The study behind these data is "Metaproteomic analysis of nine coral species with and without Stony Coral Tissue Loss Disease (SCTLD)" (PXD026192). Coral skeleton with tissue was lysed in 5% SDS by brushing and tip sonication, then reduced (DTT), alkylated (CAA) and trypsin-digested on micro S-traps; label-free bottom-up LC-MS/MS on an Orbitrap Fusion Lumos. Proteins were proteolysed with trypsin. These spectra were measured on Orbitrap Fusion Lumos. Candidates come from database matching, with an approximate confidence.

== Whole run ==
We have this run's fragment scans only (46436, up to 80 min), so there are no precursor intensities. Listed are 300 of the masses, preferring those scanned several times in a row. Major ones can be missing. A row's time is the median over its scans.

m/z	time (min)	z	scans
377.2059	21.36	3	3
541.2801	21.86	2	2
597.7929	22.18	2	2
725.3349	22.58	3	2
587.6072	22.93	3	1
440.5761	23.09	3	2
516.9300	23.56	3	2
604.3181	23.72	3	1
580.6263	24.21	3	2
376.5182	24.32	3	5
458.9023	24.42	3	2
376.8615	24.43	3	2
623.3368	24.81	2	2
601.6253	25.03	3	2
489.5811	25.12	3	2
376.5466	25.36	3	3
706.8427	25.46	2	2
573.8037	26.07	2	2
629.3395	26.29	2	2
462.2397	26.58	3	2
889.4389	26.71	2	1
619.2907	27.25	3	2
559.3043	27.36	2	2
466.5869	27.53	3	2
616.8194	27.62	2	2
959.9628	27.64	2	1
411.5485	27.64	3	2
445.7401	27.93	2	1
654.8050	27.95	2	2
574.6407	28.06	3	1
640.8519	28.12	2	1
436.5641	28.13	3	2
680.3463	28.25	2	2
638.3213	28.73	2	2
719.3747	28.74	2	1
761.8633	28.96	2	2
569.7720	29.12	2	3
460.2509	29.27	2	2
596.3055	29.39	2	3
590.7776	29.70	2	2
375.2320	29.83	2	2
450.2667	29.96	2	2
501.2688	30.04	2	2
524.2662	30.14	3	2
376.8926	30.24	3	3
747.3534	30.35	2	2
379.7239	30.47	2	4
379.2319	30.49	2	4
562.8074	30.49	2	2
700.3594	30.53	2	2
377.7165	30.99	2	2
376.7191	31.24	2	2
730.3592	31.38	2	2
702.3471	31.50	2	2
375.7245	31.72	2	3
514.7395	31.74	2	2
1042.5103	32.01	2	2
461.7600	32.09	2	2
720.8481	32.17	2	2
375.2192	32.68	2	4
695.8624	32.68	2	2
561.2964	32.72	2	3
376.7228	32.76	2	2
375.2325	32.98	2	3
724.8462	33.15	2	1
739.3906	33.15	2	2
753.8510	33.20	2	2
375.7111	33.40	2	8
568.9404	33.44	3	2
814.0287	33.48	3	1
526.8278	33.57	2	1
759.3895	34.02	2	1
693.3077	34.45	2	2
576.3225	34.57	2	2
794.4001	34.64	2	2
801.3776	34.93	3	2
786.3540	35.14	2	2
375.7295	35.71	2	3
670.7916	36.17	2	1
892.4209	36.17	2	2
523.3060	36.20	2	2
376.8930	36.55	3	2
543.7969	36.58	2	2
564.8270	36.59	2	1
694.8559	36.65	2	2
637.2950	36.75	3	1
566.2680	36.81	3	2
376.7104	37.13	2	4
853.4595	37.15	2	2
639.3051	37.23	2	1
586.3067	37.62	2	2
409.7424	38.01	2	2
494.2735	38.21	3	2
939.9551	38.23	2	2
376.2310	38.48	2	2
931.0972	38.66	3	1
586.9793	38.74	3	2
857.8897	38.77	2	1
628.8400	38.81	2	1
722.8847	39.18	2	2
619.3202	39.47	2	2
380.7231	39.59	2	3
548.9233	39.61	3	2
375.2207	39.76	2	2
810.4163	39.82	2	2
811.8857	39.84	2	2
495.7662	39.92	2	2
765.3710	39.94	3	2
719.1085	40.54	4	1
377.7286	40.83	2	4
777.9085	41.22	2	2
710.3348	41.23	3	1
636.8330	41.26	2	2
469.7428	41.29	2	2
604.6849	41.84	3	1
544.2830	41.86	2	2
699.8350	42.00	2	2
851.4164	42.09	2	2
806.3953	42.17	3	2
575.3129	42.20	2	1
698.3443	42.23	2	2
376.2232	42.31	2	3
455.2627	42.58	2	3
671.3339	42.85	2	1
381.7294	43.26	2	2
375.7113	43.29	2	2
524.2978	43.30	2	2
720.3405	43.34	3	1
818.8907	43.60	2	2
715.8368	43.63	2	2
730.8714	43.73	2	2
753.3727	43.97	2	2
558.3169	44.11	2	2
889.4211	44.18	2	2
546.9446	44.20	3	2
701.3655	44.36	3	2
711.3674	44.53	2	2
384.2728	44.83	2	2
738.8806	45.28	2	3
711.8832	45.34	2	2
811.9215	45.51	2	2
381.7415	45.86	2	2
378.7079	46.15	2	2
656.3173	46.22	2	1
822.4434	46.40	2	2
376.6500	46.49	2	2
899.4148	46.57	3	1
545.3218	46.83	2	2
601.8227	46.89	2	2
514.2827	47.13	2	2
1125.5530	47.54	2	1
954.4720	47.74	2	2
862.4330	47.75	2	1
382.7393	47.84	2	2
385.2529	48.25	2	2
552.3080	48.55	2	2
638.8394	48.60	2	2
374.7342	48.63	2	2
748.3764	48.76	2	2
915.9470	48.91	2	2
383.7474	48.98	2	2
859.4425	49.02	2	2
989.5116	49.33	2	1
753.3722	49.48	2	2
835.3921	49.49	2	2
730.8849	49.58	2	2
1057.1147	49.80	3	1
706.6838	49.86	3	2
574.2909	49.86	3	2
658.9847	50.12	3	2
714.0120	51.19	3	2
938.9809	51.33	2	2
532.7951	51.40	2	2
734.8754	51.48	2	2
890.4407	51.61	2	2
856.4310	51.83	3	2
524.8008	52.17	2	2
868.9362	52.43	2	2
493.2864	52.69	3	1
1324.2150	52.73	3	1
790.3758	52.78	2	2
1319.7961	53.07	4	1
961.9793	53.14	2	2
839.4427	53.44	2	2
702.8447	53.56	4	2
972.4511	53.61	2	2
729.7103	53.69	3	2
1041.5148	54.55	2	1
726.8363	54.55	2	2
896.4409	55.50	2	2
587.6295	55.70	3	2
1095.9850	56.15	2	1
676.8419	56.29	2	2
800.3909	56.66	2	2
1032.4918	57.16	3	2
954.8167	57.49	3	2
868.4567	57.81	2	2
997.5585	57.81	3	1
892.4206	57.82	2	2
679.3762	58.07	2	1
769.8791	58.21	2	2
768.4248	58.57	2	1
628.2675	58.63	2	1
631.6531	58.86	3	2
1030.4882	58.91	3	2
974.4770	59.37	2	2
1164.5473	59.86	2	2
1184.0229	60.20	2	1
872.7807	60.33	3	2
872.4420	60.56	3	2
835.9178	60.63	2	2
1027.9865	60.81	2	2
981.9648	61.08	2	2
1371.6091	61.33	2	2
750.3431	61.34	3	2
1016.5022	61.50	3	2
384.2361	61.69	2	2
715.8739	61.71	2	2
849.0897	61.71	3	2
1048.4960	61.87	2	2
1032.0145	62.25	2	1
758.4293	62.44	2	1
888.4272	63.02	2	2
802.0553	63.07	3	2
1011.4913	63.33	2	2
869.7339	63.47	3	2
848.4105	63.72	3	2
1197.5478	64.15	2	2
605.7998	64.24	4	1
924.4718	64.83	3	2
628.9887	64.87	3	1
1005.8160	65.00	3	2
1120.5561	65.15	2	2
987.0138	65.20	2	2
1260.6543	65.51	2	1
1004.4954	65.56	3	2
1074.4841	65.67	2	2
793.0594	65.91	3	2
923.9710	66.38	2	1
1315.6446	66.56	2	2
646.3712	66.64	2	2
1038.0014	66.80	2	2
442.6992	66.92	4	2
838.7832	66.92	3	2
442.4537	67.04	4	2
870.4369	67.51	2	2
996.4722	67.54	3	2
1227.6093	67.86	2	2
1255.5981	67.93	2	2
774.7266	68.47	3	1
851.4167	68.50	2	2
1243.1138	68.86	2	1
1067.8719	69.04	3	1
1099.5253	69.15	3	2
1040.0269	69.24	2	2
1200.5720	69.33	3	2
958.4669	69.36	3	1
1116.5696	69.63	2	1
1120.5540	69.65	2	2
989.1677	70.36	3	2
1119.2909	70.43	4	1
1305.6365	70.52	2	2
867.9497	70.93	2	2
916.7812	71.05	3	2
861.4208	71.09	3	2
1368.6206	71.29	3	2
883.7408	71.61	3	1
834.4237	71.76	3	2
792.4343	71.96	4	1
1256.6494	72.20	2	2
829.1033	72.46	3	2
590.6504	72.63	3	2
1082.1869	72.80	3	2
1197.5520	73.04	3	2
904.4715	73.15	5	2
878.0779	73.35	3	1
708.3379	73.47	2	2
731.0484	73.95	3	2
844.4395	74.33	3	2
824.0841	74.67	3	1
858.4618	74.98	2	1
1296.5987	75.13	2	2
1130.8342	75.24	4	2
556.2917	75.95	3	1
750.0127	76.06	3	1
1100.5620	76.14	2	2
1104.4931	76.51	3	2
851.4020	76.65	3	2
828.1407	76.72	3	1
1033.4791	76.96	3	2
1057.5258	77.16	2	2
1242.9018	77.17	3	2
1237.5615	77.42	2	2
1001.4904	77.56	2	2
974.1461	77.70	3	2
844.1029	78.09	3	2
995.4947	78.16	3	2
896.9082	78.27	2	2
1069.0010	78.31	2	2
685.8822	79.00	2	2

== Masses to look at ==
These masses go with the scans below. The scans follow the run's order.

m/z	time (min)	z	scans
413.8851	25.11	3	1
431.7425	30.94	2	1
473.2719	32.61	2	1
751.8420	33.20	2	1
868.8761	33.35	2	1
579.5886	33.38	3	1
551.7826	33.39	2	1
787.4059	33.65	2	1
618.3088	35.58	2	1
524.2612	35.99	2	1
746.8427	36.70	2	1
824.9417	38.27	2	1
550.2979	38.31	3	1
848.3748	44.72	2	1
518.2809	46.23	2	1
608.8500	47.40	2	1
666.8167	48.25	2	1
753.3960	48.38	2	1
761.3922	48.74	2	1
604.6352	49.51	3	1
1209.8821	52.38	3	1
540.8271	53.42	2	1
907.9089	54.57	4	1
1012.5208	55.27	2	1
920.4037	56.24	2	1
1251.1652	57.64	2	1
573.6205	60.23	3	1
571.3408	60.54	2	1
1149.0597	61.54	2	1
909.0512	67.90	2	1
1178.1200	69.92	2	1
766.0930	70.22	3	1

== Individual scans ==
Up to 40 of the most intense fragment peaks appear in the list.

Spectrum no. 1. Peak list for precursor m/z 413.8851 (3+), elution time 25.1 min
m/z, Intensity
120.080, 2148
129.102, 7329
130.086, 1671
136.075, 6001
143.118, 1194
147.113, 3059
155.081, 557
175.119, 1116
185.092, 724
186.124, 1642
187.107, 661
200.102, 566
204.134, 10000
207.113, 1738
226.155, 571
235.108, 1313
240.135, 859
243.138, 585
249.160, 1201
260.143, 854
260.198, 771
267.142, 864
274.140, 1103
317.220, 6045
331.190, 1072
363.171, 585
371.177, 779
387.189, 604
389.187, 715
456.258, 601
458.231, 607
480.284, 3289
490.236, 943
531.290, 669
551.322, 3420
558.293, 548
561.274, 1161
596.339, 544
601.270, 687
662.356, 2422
Peak identities:
147.11  y1
204.13  y2
317.22  y3
480.28  y4
551.32  y5
260.14  b2
389.19  b3
490.24  b4
561.27  b5
129.10  y1-H2O
130.09  y1-NH3
186.12  y2-H2O
187.11  y2-NH3
662.36  y6-NH3
371.18  b3-H2O
200.10  int AQ
207.11  int AY-CO
235.11  int AY
363.17  int QAY
136.08  imm. Y
Leading candidate: MKETAQAYLGK
Confidence in the match: 99%

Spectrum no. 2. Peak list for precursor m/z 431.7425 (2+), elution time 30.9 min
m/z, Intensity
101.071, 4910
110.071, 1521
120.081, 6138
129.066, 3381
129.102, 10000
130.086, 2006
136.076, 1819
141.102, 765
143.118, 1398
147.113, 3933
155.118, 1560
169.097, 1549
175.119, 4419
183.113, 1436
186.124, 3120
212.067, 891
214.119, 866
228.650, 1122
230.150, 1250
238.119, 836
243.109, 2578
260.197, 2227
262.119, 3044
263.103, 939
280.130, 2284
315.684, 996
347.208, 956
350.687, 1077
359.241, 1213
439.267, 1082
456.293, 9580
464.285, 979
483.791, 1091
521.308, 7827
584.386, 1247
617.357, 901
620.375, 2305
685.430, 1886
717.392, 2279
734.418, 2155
Peak identities:
147.11  y1
260.20  y2
464.29  y4
521.31  y5
620.38  y6
734.42  y7
129.07  b2
243.11  b3
129.10  y1-H2O
130.09  y1-NH3
717.39  y7-NH3
101.07  a2
186.12  int NV-CO
214.12  int NV
262.12  int GGF
120.08  imm. F
Leading candidate: GANVGGFLK
Confidence in the match: 99%

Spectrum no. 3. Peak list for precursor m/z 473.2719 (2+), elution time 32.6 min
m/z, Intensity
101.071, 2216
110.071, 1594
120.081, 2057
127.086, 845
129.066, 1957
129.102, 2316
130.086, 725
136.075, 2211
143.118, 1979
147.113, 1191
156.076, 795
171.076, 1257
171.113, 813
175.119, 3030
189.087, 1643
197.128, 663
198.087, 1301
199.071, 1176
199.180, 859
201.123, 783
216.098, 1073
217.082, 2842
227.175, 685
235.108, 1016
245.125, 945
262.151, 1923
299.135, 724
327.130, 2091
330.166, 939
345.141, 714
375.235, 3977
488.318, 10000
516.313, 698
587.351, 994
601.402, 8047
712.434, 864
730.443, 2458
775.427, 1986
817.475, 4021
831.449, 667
Peak identities:
175.12  y1
262.15  y2
375.24  y3
488.32  y4
601.40  y5
730.44  y6
817.48  y7
129.07  b2
216.10  b3
345.14  b4
245.13  y2-NH3
712.43  y6-H2O
198.09  b3-H2O
327.13  b4-H2O
101.07  a2
189.09  int SE-CO
199.07  int SE-H2O
199.18  int II-CO
201.12  int LS
217.08  int SE
227.18  int II
330.17  int SEI
Leading candidate: GASEIILSR
Confidence in the match: 99%

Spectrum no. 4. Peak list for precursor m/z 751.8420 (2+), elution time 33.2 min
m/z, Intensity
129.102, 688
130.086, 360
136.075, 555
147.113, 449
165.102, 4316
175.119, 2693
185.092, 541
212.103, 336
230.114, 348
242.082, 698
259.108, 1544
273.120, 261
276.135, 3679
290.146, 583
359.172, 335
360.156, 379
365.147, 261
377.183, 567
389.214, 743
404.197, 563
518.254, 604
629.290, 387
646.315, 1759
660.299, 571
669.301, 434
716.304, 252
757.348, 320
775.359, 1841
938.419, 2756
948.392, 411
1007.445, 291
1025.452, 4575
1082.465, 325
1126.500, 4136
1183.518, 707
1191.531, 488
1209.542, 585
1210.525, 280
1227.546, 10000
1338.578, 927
Peak identities:
175.12  y1
290.15  y2
389.21  y3
518.25  y4
646.32  y5
775.36  y6
938.42  y7
1025.45  y8
1126.50  y9
1227.55  y10
276.14  b2
377.18  b3
273.12  y2-NH3
629.29  y5-NH3
757.35  y6-H2O
1007.45  y8-H2O
1209.54  y10-H2O
1210.53  y10-NH3
1338.58  y11-NH3
669.30  y11-H2O++
259.11  b2-NH3
359.17  b3-H2O
360.16  b3-NH3
212.10  int QT-H2O
230.11  int QT
136.08  imm. Y
Leading candidate: FQTTSYEQEVDR
Confidence in the match: 99%

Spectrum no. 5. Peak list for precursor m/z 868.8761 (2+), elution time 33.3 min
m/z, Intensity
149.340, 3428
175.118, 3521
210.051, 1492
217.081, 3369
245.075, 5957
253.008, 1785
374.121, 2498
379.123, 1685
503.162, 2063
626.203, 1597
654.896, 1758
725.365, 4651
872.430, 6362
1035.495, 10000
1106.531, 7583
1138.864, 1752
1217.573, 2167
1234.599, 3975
Peak identities:
175.12  y1
725.37  y6
872.43  y7
1035.50  y8
1106.53  y9
1234.60  y10
245.08  b2
374.12  b3
503.16  b4
1217.57  y10-NH3
217.08  a2
Leading candidate: DEEEQAYFANEHVR
Confidence in the match: 99%

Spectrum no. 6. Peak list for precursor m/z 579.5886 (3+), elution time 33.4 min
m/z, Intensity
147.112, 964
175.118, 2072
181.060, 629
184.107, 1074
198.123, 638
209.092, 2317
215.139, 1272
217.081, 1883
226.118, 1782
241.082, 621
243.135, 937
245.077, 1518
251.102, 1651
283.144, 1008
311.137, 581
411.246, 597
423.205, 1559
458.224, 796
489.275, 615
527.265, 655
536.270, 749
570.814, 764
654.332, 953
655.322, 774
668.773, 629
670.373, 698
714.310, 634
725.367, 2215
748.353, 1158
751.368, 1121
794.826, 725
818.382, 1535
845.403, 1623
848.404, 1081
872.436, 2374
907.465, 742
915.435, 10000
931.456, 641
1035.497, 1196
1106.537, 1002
Same neutral mass as scan 5, in a different charge state and at about the same time. Recurring here: scan 5's b2, y1, y6, y7, y8 and y9.
Peak identities:
175.12  y1
411.25  y3
654.33  y5
725.37  y6
872.44  y7
1035.50  y8
1106.54  y9
245.08  b2
217.08  a2
Leading candidate: DEEEQAYFANEHVR
Confidence in the match: 99%

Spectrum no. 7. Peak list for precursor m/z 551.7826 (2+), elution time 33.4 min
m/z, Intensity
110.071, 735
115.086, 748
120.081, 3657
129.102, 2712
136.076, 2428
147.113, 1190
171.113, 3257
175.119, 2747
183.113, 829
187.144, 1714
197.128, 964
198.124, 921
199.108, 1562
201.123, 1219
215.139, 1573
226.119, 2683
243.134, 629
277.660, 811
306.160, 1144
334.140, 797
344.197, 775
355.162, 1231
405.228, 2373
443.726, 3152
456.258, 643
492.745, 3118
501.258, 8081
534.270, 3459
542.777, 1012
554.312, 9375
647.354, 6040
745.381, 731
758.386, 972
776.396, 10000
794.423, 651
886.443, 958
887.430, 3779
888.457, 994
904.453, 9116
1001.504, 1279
Peak identities:
175.12  y1
306.16  y2
405.23  y3
534.27  y4
647.35  y5
776.40  y6
904.45  y7
1001.50  y8
501.26  y8++
199.11  b2
758.39  y6-H2O
886.44  y7-H2O
887.43  y7-NH3
443.73  y7-H2O++
492.75  y8-NH3++
171.11  a2
542.78  prec-H2O++
198.12  int PQ-CO
215.14  int EL-CO
226.12  int PQ
243.13  int EL
355.16  int PQE
Leading candidate: TPQELEVMR
Confidence in the match: 99%

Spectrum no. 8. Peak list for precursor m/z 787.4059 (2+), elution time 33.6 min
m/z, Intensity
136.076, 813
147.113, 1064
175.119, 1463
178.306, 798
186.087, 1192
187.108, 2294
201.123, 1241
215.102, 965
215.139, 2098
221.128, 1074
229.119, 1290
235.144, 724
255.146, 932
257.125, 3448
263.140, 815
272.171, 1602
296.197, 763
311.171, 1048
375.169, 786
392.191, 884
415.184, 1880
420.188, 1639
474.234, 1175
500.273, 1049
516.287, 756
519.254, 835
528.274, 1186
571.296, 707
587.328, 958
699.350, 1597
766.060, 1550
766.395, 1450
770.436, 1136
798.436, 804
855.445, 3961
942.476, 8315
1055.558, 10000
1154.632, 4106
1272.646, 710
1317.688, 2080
Peak identities:
175.12  y1
272.17  y2
571.30  y5
699.35  y6
855.45  y8
942.48  y9
1055.56  y10
1154.63  y11
1317.69  y12
257.13  b3
420.19  b4
519.25  b5
255.15  y2-NH3
392.19  a4
186.09  int GQ
201.12  int LS
235.14  int YV-CO
263.14  int YV
136.08  imm. Y
Leading candidate: AGQYVLSGVQNGQPR
Confidence in the match: 99%

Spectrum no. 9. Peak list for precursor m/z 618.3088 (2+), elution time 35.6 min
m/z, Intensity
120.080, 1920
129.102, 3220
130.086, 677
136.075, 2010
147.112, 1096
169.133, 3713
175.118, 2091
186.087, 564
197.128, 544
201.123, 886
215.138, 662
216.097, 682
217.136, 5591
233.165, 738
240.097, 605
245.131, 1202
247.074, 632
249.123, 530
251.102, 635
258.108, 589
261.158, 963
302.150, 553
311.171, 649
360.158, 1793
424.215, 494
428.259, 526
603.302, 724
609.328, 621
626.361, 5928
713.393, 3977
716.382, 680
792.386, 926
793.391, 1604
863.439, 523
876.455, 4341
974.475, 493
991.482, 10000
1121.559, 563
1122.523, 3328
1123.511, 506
Peak identities:
175.12  y1
428.26  y4
626.36  y6
713.39  y7
876.46  y8
991.48  y9
1122.52  y10
245.13  b2
360.16  b3
609.33  y6-NH3
217.14  a2
169.13  int PV-CO
197.13  int PV
247.07  int MD
251.10  int YS
136.08  imm. Y
Leading candidate: IMDYSPTGPVR
Confidence in the match: 99%

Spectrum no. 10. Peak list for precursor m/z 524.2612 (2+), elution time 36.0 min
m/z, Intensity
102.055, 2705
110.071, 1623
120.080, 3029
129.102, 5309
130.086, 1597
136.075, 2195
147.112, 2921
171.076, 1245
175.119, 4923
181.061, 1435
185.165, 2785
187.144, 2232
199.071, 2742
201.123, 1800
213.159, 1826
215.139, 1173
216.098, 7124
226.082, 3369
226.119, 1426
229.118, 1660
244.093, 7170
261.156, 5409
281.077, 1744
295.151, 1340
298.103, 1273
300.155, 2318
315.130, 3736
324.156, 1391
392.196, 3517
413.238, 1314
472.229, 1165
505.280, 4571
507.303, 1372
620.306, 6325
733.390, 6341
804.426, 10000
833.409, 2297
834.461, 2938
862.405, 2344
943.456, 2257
Peak identities:
147.11  y1
261.16  y2
392.20  y3
505.28  y4
620.31  y5
733.39  y6
804.43  y7
244.09  b2
315.13  b3
129.10  y1-H2O
130.09  y1-NH3
226.08  b2-H2O
298.10  b3-NH3
216.10  a2
201.12  int LD-CO
229.12  int LD
300.16  int ALD
413.24  int ALDL
102.06  imm. E
Leading candidate: NEALDLMNK
Confidence in the match: 99%

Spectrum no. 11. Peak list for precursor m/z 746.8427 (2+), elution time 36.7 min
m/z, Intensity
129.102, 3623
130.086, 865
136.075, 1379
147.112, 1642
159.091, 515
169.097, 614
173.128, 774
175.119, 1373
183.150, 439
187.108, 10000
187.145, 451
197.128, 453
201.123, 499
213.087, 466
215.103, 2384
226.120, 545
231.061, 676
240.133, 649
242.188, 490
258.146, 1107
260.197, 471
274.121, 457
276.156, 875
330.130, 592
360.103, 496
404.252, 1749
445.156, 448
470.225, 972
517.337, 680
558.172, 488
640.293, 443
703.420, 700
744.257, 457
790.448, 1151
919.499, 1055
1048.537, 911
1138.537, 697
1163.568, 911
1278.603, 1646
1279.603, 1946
Peak identities:
147.11  y1
276.16  y2
517.34  y4
703.42  y5
790.45  y6
919.50  y7
1048.54  y8
1163.57  y9
1278.60  y10
215.10  b2
330.13  b3
445.16  b4
129.10  y1-H2O
130.09  y1-NH3
258.15  y2-H2O
187.11  a2
231.06  int DD
242.19  int VK(me)
274.12  int SW
360.10  int DDE
159.09  imm. W
1279.60  y10 iso1
Leading candidate: DVDDEESWVK(me)EK
Confidence in the match: 30%

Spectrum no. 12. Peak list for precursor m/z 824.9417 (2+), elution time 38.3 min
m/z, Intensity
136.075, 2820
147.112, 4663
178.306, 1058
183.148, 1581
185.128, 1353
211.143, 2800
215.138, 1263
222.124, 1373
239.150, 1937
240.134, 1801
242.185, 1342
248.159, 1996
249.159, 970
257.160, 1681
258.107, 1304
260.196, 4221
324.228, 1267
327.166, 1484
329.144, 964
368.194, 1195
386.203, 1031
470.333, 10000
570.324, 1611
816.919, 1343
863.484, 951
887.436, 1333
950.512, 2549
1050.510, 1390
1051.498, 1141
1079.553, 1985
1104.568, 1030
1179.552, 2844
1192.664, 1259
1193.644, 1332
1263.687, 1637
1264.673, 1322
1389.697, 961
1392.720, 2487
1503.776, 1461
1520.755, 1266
Peak identities:
147.11  y1
260.20  y2
470.33  y4
863.48  y7
950.51  y8
1079.55  y9
1263.69  y11
1392.72  y12
257.16  b2
386.20  b3
570.32  b5
887.44  b8
1050.51  b9
1179.55  b10
1389.70  b12
242.19  y2-H2O
239.15  b2-H2O
240.13  b2-NH3
368.19  b3-H2O
183.15  int PL-CO
185.13  int AL
211.14  int PL
258.11  int QE
324.23  int PLL
329.14  int QEA
136.08  imm. Y
Leading candidate: KQEALESTYEPLLK
Confidence in the match: 99%

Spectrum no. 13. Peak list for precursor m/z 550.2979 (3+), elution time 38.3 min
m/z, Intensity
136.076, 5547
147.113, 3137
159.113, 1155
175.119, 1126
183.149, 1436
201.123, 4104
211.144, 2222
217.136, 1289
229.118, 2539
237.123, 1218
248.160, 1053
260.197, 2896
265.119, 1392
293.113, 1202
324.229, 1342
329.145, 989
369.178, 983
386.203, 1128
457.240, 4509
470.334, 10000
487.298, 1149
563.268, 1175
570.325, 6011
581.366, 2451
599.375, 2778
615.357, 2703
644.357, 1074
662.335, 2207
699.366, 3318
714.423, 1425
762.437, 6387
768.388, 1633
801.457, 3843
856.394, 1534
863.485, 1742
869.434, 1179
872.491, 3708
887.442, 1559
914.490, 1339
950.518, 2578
Same neutral mass as scan 12, in a different charge state and at about the same time. The peaks in common include scan 12's b3, b5, b8, y1, y2, y4, y7 and y8.
Peak identities:
147.11  y1
260.20  y2
470.33  y4
599.38  y5
762.44  y6
863.49  y7
950.52  y8
386.20  b3
457.24  b4
570.33  b5
699.37  b6
887.44  b8
581.37  y5-H2O
369.18  b3-NH3
768.39  b7-H2O
869.43  b8-H2O
183.15  int PL-CO
211.14  int PL
237.12  int TY-CO
265.12  int TY
293.11  int YE
324.23  int PLL
329.15  int QEA
136.08  imm. Y
Leading candidate: KQEALESTYEPLLK
Confidence in the match: 99%
Probable second peptide in the scan: DLASVQALQR (2+), giving y1 175.12, b2 229.12, y4 487.30, y5 615.36, y6 714.42, y7 801.46, y8 872.49

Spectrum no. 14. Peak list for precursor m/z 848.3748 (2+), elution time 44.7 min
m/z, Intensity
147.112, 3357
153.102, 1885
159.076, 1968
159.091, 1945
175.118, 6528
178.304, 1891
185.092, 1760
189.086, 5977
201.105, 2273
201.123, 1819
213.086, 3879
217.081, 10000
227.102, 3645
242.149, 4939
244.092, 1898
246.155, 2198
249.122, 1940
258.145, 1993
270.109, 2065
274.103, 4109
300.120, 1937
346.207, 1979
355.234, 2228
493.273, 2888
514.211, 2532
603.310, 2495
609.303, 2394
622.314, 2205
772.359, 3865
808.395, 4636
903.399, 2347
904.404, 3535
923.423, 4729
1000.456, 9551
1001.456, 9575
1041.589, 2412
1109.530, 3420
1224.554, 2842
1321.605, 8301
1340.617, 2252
Peak identities:
147.11  y1
346.21  y3
493.27  y4
622.31  y5
808.40  y6
923.42  y7
1109.53  y9
1224.55  y10
1321.61  y11
217.08  b2
274.10  b3
258.15  y2-NH3
189.09  a2
159.08  int GT
185.09  int PD-CO
213.09  int PD
300.12  int PDS
514.21  int PDSVD
159.09  imm. W
Leading candidate: SEGTPDSVDWEFAQK
Confidence in the match: 99%

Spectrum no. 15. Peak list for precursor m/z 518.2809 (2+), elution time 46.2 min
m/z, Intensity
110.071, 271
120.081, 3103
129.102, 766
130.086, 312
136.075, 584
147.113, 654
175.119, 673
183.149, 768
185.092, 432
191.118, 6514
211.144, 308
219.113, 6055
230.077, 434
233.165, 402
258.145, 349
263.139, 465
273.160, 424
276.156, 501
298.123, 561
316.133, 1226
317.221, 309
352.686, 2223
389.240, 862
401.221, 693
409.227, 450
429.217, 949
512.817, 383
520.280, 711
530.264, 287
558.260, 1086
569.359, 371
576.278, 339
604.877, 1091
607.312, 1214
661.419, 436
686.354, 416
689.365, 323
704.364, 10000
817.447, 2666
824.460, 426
Peak identities:
147.11  y1
276.16  y2
389.24  y3
520.28  y4
607.31  y5
704.36  y6
352.69  y6++
817.45  y7
409.23  y7++
219.11  b2
129.10  y1-H2O
130.09  y1-NH3
258.15  y2-H2O
686.35  y6-H2O
191.12  a2
183.15  int LP-CO
185.09  int PS
211.14  int LP
298.12  int PSM-H2O
316.13  int PSM
429.22  int LPSM
558.26  int PSMLE
120.08  imm. F
Leading candidate: AFLPSMLEK
Confidence in the match: 99%

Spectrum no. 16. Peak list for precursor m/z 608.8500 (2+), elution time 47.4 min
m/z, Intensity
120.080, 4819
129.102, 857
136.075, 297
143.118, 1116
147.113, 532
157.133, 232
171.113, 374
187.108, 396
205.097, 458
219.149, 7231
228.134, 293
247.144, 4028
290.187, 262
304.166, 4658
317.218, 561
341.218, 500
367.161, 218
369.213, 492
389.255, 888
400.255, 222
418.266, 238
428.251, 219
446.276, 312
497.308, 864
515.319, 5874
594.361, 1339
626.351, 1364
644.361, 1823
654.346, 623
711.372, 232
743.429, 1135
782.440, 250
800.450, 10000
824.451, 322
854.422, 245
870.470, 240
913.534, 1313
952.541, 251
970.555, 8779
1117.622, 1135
Peak identities:
147.11  y1
317.22  y3
418.27  y4
515.32  y5
644.36  y6
743.43  y7
800.45  y8
913.53  y9
970.56  y10
1117.62  y11
247.14  b2
304.17  b3
129.10  y1-H2O
400.26  y4-H2O
497.31  y5-H2O
626.35  y6-H2O
782.44  y8-H2O
952.54  y10-H2O
219.15  a2
143.12  int GI-CO
171.11  int GI
205.10  int FG
228.13  int GIG
369.21  int PTGL
120.08  imm. F
Leading candidate: VFGIGVEPTGLK
Confidence in the match: 99%

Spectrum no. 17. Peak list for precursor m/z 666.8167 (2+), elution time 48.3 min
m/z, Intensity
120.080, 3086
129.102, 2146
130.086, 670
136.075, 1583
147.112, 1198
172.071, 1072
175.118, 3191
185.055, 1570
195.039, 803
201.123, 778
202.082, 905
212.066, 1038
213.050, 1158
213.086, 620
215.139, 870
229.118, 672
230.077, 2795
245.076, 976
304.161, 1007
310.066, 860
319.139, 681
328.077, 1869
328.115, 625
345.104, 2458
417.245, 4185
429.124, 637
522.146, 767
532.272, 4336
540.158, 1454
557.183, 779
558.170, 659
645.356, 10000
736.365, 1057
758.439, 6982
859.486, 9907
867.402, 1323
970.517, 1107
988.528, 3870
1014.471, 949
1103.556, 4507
Peak identities:
175.12  y1
304.16  y2
417.25  y3
532.27  y4
645.36  y5
758.44  y6
859.49  y7
988.53  y8
1103.56  y9
230.08  b2
345.10  b3
970.52  y8-H2O
212.07  b2-H2O
213.05  b2-NH3
328.08  b3-NH3
557.18  b5-H2O
558.17  b5-NH3
202.08  a2
201.12  int LD-CO
215.14  int TI
229.12  int LD
245.08  int DE
Leading candidate: DNDETILDLER
Confidence in the match: 75%

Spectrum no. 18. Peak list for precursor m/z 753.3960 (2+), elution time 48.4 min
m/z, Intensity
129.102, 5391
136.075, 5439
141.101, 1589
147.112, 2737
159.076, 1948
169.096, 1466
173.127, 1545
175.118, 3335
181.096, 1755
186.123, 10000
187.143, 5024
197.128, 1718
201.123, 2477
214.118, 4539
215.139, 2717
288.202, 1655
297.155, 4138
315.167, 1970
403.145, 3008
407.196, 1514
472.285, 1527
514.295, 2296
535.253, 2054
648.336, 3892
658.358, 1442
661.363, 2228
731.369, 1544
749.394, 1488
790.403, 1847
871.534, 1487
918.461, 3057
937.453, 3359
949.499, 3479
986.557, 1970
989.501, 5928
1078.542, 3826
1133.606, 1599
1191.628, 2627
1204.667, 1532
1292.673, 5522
Peak identities:
147.11  y1
407.20  y3
535.25  y4
648.34  y5
949.50  y8
1078.54  y9
1191.63  y10
1292.67  y11
214.12  b2
315.17  b3
129.10  y1-H2O
297.16  b3-H2O
186.12  a2
Leading candidate: NVTLETTVLQMEK
Confidence in the match: 99%

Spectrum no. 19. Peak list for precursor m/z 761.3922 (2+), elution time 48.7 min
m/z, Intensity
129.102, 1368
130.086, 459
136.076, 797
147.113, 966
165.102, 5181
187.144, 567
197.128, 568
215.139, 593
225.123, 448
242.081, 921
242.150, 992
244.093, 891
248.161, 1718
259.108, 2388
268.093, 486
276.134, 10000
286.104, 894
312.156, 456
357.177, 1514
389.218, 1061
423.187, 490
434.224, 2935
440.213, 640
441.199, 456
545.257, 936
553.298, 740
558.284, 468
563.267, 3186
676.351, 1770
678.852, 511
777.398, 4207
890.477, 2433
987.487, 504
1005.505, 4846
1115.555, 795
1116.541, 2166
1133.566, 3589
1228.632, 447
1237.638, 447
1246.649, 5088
Peak identities:
147.11  y1
248.16  y2
434.22  y4
563.27  y5
676.35  y6
777.40  y7
890.48  y8
1005.51  y9
1133.57  y10
1246.65  y11
276.13  b2
389.22  b3
129.10  y1-H2O
130.09  y1-NH3
545.26  y5-H2O
1115.56  y10-H2O
1116.54  y10-NH3
558.28  y10-H2O++
1228.63  y11-H2O
678.85  y12-H2O++
259.11  b2-NH3
187.14  int IT-CO
197.13  int IT-H2O
215.14  int IT
242.15  int QI
244.09  int QD
357.18  int IQD
Leading candidate: FQIQDITIEGETK
Confidence in the match: 99%

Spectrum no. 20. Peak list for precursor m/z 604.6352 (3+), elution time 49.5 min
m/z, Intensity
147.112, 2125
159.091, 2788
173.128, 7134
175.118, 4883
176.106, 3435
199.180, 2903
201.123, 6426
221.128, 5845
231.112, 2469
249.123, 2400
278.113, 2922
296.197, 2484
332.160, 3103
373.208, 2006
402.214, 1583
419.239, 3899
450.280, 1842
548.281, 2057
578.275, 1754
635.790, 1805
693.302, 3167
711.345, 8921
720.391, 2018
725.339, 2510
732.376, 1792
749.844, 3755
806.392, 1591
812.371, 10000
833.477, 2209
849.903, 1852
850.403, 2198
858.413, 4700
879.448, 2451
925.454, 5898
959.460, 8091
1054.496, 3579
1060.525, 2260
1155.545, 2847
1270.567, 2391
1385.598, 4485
Peak identities:
175.12  y1
450.28  y3
725.34  y5
812.37  y6
925.45  y7
1054.50  y8
1155.55  y9
578.28  y9++
1270.57  y10
635.79  y10++
1385.60  y11
693.30  y11++
749.84  y12++
806.39  y13++
849.90  y14++
201.12  b2
548.28  y4-NH3
296.20  b3-H2O
173.13  a2
850.40  y14++ iso1
Leading candidate: ISLLDDTELSC(cam)DFKR
Confidence in the match: 99%

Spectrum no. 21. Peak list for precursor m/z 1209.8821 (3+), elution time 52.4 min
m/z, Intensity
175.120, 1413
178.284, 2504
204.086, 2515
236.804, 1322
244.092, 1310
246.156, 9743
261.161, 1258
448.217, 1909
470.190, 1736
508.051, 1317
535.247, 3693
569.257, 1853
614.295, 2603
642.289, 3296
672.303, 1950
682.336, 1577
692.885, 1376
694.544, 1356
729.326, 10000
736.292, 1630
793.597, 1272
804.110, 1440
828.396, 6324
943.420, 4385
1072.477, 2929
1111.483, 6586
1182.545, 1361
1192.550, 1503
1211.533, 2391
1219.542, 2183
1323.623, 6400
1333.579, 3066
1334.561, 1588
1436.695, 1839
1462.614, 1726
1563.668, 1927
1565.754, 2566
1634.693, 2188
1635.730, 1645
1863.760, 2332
Peak identities:
175.12  y1
246.16  y2
448.22  y4
535.25  y5
672.30  y6
729.33  y7
828.40  y8
943.42  y9
1072.48  y10
1219.54  y11
1333.58  y12
1462.61  y13
1563.67  y14
1634.69  y15
1863.76  y18
261.16  b2
642.29  b5
1111.48  b10
1323.62  b12
1436.70  b13
1565.75  b14
1192.55  b11-H2O
1334.56  b25-NH3++
614.30  a5
244.09  int EN
470.19  int PGGEE
569.26  int PGGEEV
Leading candidate: FLDEHPGGEEVLLEQAGGDATENFEDVGHSSDAR
Confidence in the match: 90%

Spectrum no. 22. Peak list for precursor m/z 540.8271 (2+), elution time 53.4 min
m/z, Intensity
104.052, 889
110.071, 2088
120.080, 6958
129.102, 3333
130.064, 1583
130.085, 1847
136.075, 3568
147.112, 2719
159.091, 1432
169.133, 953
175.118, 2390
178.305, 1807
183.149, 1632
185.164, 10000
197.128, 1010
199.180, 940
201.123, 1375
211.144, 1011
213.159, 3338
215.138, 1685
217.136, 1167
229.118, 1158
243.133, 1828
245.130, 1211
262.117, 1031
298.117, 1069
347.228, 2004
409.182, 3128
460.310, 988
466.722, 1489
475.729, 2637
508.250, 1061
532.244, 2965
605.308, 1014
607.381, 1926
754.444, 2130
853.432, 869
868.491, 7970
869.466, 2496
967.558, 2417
Peak identities:
147.11  y1
347.23  y3
460.31  y4
607.38  y5
754.44  y6
868.49  y7
967.56  y8
213.16  b2
129.10  y1-H2O
130.09  y1-NH3
185.16  a2
197.13  int LT-H2O
201.12  int TV
215.14  int LT
262.12  int NF
508.25  int VNFF
120.08  imm. F
Leading candidate: IVNFFLTVK
Confidence in the match: 99%

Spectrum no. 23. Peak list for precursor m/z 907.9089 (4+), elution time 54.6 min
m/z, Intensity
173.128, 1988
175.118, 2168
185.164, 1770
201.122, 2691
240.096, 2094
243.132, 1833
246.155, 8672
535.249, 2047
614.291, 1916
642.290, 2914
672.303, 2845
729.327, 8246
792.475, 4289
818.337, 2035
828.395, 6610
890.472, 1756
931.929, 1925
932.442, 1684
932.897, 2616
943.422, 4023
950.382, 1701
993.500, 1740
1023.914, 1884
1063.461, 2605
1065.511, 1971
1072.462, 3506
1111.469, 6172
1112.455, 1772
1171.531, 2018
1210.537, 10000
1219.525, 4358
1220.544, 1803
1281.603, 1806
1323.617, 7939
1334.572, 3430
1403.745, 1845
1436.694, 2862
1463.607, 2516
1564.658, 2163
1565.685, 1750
Relative to scan 21, the neutral mass is about 0.98 Da heavier. Recurring here: that scan's y2, y5, y6, y7, y8, y9, y10 and y11. Moved by the same mass: scan 21's y12 to 1334.57, y13 to 1463.61, y14 to 1564.66.
Peak identities:
175.12  y1
246.16  y2
535.25  y5
672.30  y6
729.33  y7
828.40  y8
943.42  y9
1072.46  y10
1219.53  y11
1334.57  y12
1463.61  y13
1564.66  y14
818.34  y15++
932.90  y18++
642.29  b5
1111.47  b10
1210.54  b11
1323.62  b12
1436.69  b13
1023.91  y20-NH3++
614.29  a5
243.13  int LE
Leading candidate: FLDEHPGGEEVLLEQAGGDATEN(deam)FEDVGHSSDAR
Confidence in the match: 95%

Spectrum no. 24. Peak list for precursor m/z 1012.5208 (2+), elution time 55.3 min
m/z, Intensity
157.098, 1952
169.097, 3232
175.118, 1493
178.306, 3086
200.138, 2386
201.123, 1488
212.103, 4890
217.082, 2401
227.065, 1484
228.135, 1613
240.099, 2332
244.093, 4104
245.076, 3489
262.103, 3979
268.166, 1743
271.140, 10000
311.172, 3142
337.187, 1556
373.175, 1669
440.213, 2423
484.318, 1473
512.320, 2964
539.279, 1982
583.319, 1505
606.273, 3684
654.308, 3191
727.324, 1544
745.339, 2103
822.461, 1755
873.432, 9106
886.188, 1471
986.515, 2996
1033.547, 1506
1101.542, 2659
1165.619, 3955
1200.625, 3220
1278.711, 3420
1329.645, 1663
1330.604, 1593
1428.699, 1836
Peak identities:
606.27  y5
873.43  y8
986.52  y9
1101.54  y10
1329.65  y12
157.10  b2
271.14  b3
373.18  y3-NH3
268.17  int PAV
311.17  int PNV
440.21  int PNVE
539.28  int PNVEV
654.31  int PNVEVD
Leading candidate: GVNLPNVEVDLPAVSEQDK as its M+1 isotope
Confidence in the match: 95%

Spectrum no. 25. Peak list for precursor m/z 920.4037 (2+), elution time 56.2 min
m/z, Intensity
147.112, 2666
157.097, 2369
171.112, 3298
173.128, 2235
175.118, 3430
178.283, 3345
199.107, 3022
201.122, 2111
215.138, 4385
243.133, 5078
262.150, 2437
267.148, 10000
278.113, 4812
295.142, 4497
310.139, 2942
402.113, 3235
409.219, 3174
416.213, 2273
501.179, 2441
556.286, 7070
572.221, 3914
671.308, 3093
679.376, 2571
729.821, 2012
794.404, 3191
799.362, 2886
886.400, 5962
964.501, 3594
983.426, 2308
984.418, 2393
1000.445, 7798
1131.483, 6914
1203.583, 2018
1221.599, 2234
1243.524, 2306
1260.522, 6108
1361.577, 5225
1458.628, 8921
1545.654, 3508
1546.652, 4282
Peak identities:
175.12  y1
262.15  y2
409.22  y3
556.29  y4
671.31  y5
799.36  y6
886.40  y7
1000.45  y8
1131.48  y9
1260.52  y10
1361.58  y11
1545.65  y13
295.14  b2
983.43  y8-NH3
267.15  a2
1546.65  y13 iso1
Leading candidate: FFAP(ox)TEMNSQDFFSR
Confidence in the match: 98%

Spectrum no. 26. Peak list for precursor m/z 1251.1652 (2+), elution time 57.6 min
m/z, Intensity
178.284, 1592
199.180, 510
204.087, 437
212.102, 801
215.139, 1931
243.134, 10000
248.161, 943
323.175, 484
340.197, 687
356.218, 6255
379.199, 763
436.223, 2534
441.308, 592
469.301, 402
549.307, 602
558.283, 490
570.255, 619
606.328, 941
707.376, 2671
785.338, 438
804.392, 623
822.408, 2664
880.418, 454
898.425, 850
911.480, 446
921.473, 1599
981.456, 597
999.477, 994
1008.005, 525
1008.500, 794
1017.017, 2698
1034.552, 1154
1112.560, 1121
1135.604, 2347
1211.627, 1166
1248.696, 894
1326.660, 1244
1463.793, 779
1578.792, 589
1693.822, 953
Peak identities:
248.16  y2
379.20  y3
436.22  y4
549.31  y5
606.33  y6
707.38  y7
822.41  y8
243.13  b2
356.22  b3
804.39  y8-H2O
215.14  a2
212.10  int PN
340.20  int PNK
441.31  int LTIL
570.26  int PNKDD
Leading candidate: IELVPNKDDNTLTILDTGIGMTK
Confidence in the match: 90%

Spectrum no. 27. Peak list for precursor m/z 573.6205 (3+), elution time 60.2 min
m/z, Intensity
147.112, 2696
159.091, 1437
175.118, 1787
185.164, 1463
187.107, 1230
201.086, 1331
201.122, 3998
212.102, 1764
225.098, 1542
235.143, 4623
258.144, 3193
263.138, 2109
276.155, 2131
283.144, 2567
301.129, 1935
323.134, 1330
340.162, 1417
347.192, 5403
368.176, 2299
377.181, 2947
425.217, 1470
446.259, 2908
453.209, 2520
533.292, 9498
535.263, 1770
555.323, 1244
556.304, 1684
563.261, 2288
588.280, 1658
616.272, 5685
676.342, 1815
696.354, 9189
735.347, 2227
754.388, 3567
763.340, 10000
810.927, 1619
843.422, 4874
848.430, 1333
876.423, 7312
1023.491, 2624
Peak identities:
147.11  y1
276.16  y2
347.19  y3
446.26  y4
533.29  y5
696.35  y6
843.42  y7
453.21  b4
616.27  b5
763.34  b6
876.42  b7
1023.49  b8
258.14  y2-H2O
201.12  a2
588.28  a5
735.35  a6
848.43  a7
187.11  int SV
201.09  int AE
225.10  int SH
301.13  int HY
Leading candidate: DLSHYFLFYSVAEK
Confidence in the match: 99%

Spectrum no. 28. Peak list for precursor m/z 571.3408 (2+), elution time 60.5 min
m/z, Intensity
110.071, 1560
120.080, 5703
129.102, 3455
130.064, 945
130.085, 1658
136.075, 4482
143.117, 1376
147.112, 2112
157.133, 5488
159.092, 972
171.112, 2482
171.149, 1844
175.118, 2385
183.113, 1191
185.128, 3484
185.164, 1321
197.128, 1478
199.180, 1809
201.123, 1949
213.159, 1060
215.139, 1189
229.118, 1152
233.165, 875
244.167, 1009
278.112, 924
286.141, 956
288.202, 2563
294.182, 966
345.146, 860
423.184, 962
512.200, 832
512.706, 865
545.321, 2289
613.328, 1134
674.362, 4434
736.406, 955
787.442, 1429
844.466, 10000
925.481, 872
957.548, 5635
Peak identities:
175.12  y1
545.32  y4
674.36  y5
787.44  y6
844.47  y7
957.55  y8
185.13  b2
157.13  a2
143.12  int LG-CO
171.11  int LG
159.09  imm. W
Leading candidate: ALLGLEAIWR
Confidence in the match: 99%

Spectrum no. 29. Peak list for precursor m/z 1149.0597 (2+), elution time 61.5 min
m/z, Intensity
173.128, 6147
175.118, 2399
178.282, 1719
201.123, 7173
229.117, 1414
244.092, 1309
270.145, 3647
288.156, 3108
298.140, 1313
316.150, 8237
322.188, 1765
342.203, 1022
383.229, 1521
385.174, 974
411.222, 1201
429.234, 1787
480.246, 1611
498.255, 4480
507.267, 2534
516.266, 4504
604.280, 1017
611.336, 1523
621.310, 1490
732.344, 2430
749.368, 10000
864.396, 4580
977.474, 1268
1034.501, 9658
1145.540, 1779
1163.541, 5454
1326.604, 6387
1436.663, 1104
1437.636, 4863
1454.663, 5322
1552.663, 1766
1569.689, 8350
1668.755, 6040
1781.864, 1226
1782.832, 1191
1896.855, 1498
Peak identities:
175.12  y1
322.19  y2
507.27  y4
621.31  y5
749.37  y6
864.40  y7
977.47  y8
1034.50  y9
1163.54  y10
1326.60  y11
1454.66  y12
1569.69  y13
1668.76  y14
1896.86  y16
201.12  b2
288.16  b3
516.27  b5
604.28  y5-NH3
732.34  y6-NH3
1145.54  y10-H2O
1436.66  y12-H2O
1437.64  y12-NH3
1552.66  y13-NH3
270.15  b3-H2O
383.23  b4-H2O
498.26  b5-H2O
611.34  b6-H2O
173.13  a2
229.12  int LD
244.09  int DQ
298.14  int SLD-H2O
316.15  int SLD
342.20  int LDI
429.23  int LSLD
Leading candidate: SLSLDIVDQYEGLN(deam)QNGQFR
Confidence in the match: 99%

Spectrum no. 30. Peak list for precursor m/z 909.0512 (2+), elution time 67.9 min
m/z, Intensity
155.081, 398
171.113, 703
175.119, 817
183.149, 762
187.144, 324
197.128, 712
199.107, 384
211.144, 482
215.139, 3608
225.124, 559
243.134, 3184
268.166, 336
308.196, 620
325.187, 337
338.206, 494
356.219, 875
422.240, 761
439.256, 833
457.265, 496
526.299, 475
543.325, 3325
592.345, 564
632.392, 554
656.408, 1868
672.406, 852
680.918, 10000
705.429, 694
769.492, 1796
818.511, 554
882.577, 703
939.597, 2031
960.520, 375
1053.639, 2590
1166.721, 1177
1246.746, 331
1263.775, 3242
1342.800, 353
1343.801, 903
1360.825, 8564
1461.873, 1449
Peak identities:
175.12  y1
543.33  y5
656.41  y6
769.49  y7
882.58  y8
939.60  y9
1053.64  y10
1166.72  y11
1263.78  y12
632.39  y12++
1360.83  y13
680.92  y13++
1461.87  y14
243.13  b2
356.22  b3
457.27  b4
526.30  y5-NH3
1246.75  y12-NH3
1343.80  y13-NH3
672.41  y13-NH3++
225.12  b2-H2O
338.21  b3-H2O
439.26  b4-H2O
215.14  a2
155.08  int PG
171.11  int GL
183.15  int PL-CO
199.11  int TP
211.14  int PL
268.17  int LPG
308.20  int PPL
325.19  int PLN
422.24  int PPLN
592.35  int PPLNGL
Leading candidate: ELITPPLNGLILPGITR
Confidence in the match: 99%

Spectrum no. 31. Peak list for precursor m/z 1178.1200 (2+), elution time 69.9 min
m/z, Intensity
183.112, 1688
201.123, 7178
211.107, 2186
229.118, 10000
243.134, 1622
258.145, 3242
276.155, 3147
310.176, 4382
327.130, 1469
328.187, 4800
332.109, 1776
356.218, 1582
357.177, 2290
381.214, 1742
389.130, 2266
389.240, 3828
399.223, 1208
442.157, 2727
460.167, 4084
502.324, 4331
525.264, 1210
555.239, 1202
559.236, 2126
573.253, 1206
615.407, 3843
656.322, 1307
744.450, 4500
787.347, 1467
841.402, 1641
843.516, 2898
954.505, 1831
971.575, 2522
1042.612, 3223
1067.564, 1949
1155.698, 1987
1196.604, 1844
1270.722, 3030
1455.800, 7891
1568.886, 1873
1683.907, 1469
Peak identities:
276.16  y2
389.24  y3
502.32  y4
615.41  y5
744.45  y6
843.52  y7
971.58  y8
1042.61  y9
1155.70  y10
1270.72  y11
1455.80  y13
1568.89  y14
1683.91  y15
229.12  b2
328.19  b3
399.22  b4
787.35  b8
258.15  y2-H2O
211.11  b2-H2O
310.18  b3-H2O
381.21  b4-H2O
525.26  b6-H2O
201.12  a2
243.13  int EL
332.11  int SQ(deam)D
356.22  int ELL
357.18  int QDL
389.13  int GSQ(deam)D
Leading candidate: EVVAGSQ(deam)DIGQDLAQVELLIEK
Confidence in the match: 95%

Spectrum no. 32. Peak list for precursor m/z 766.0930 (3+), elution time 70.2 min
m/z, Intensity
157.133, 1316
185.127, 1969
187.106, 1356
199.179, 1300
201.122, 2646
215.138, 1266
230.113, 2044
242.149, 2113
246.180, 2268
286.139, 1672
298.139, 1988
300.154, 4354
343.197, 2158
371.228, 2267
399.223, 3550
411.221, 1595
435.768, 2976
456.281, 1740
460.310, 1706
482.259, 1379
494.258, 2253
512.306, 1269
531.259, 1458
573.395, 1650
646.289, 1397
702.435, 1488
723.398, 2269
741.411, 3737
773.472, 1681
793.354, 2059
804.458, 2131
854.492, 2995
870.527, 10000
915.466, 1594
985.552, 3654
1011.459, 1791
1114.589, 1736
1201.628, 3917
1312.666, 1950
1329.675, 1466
Peak identities:
185.13  b2
300.15  b3
399.22  b4
512.31  b5
741.41  b7
854.49  b8
723.40  b7-H2O
157.13  a2
371.23  a4
286.14  int ADV
298.14  int PAE
343.20  int LTQ
411.22  int PAEL
456.28  int LTQL
482.26  int PAELA
Leading candidate: IADVLTQLLQSEDPAELAIVR as its M+2 isotope
Confidence in the match: 75%

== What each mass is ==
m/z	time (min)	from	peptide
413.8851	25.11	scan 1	MKETAQAYLGK
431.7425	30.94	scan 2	GANVGGFLK
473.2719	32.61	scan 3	GASEIILSR
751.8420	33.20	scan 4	FQTTSYEQEVDR
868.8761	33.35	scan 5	DEEEQAYFANEHVR
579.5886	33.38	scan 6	DEEEQAYFANEHVR
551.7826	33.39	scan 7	TPQELEVMR
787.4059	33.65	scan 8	AGQYVLSGVQNGQPR
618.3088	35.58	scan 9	IMDYSPTGPVR
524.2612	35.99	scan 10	NEALDLMNK
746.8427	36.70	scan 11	DVDDEESWVK(me)EK (only a guess)
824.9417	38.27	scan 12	KQEALESTYEPLLK
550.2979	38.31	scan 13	KQEALESTYEPLLK
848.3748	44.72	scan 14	SEGTPDSVDWEFAQK
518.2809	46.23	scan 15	AFLPSMLEK
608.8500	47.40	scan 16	VFGIGVEPTGLK
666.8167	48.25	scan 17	DNDETILDLER (uncertain)
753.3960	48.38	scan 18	NVTLETTVLQMEK
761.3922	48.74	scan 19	FQIQDITIEGETK
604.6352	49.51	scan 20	ISLLDDTELSC(cam)DFKR
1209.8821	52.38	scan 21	FLDEHPGGEEVLLEQAGGDATENFEDVGHSSDAR
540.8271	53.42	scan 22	IVNFFLTVK
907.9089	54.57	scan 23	FLDEHPGGEEVLLEQAGGDATEN(deam)FEDVGHSSDAR
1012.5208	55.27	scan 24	GVNLPNVEVDLPAVSEQDK as its M+1 isotope
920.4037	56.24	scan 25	FFAP(ox)TEMNSQDFFSR
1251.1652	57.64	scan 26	IELVPNKDDNTLTILDTGIGMTK
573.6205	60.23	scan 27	DLSHYFLFYSVAEK
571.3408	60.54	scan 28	ALLGLEAIWR
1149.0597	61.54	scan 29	SLSLDIVDQYEGLN(deam)QNGQFR
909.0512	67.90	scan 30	ELITPPLNGLILPGITR
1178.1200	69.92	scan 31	EVVAGSQ(deam)DIGQDLAQVELLIEK
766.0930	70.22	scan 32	IADVLTQLLQSEDPAELAIVR as its M+2 isotope (uncertain)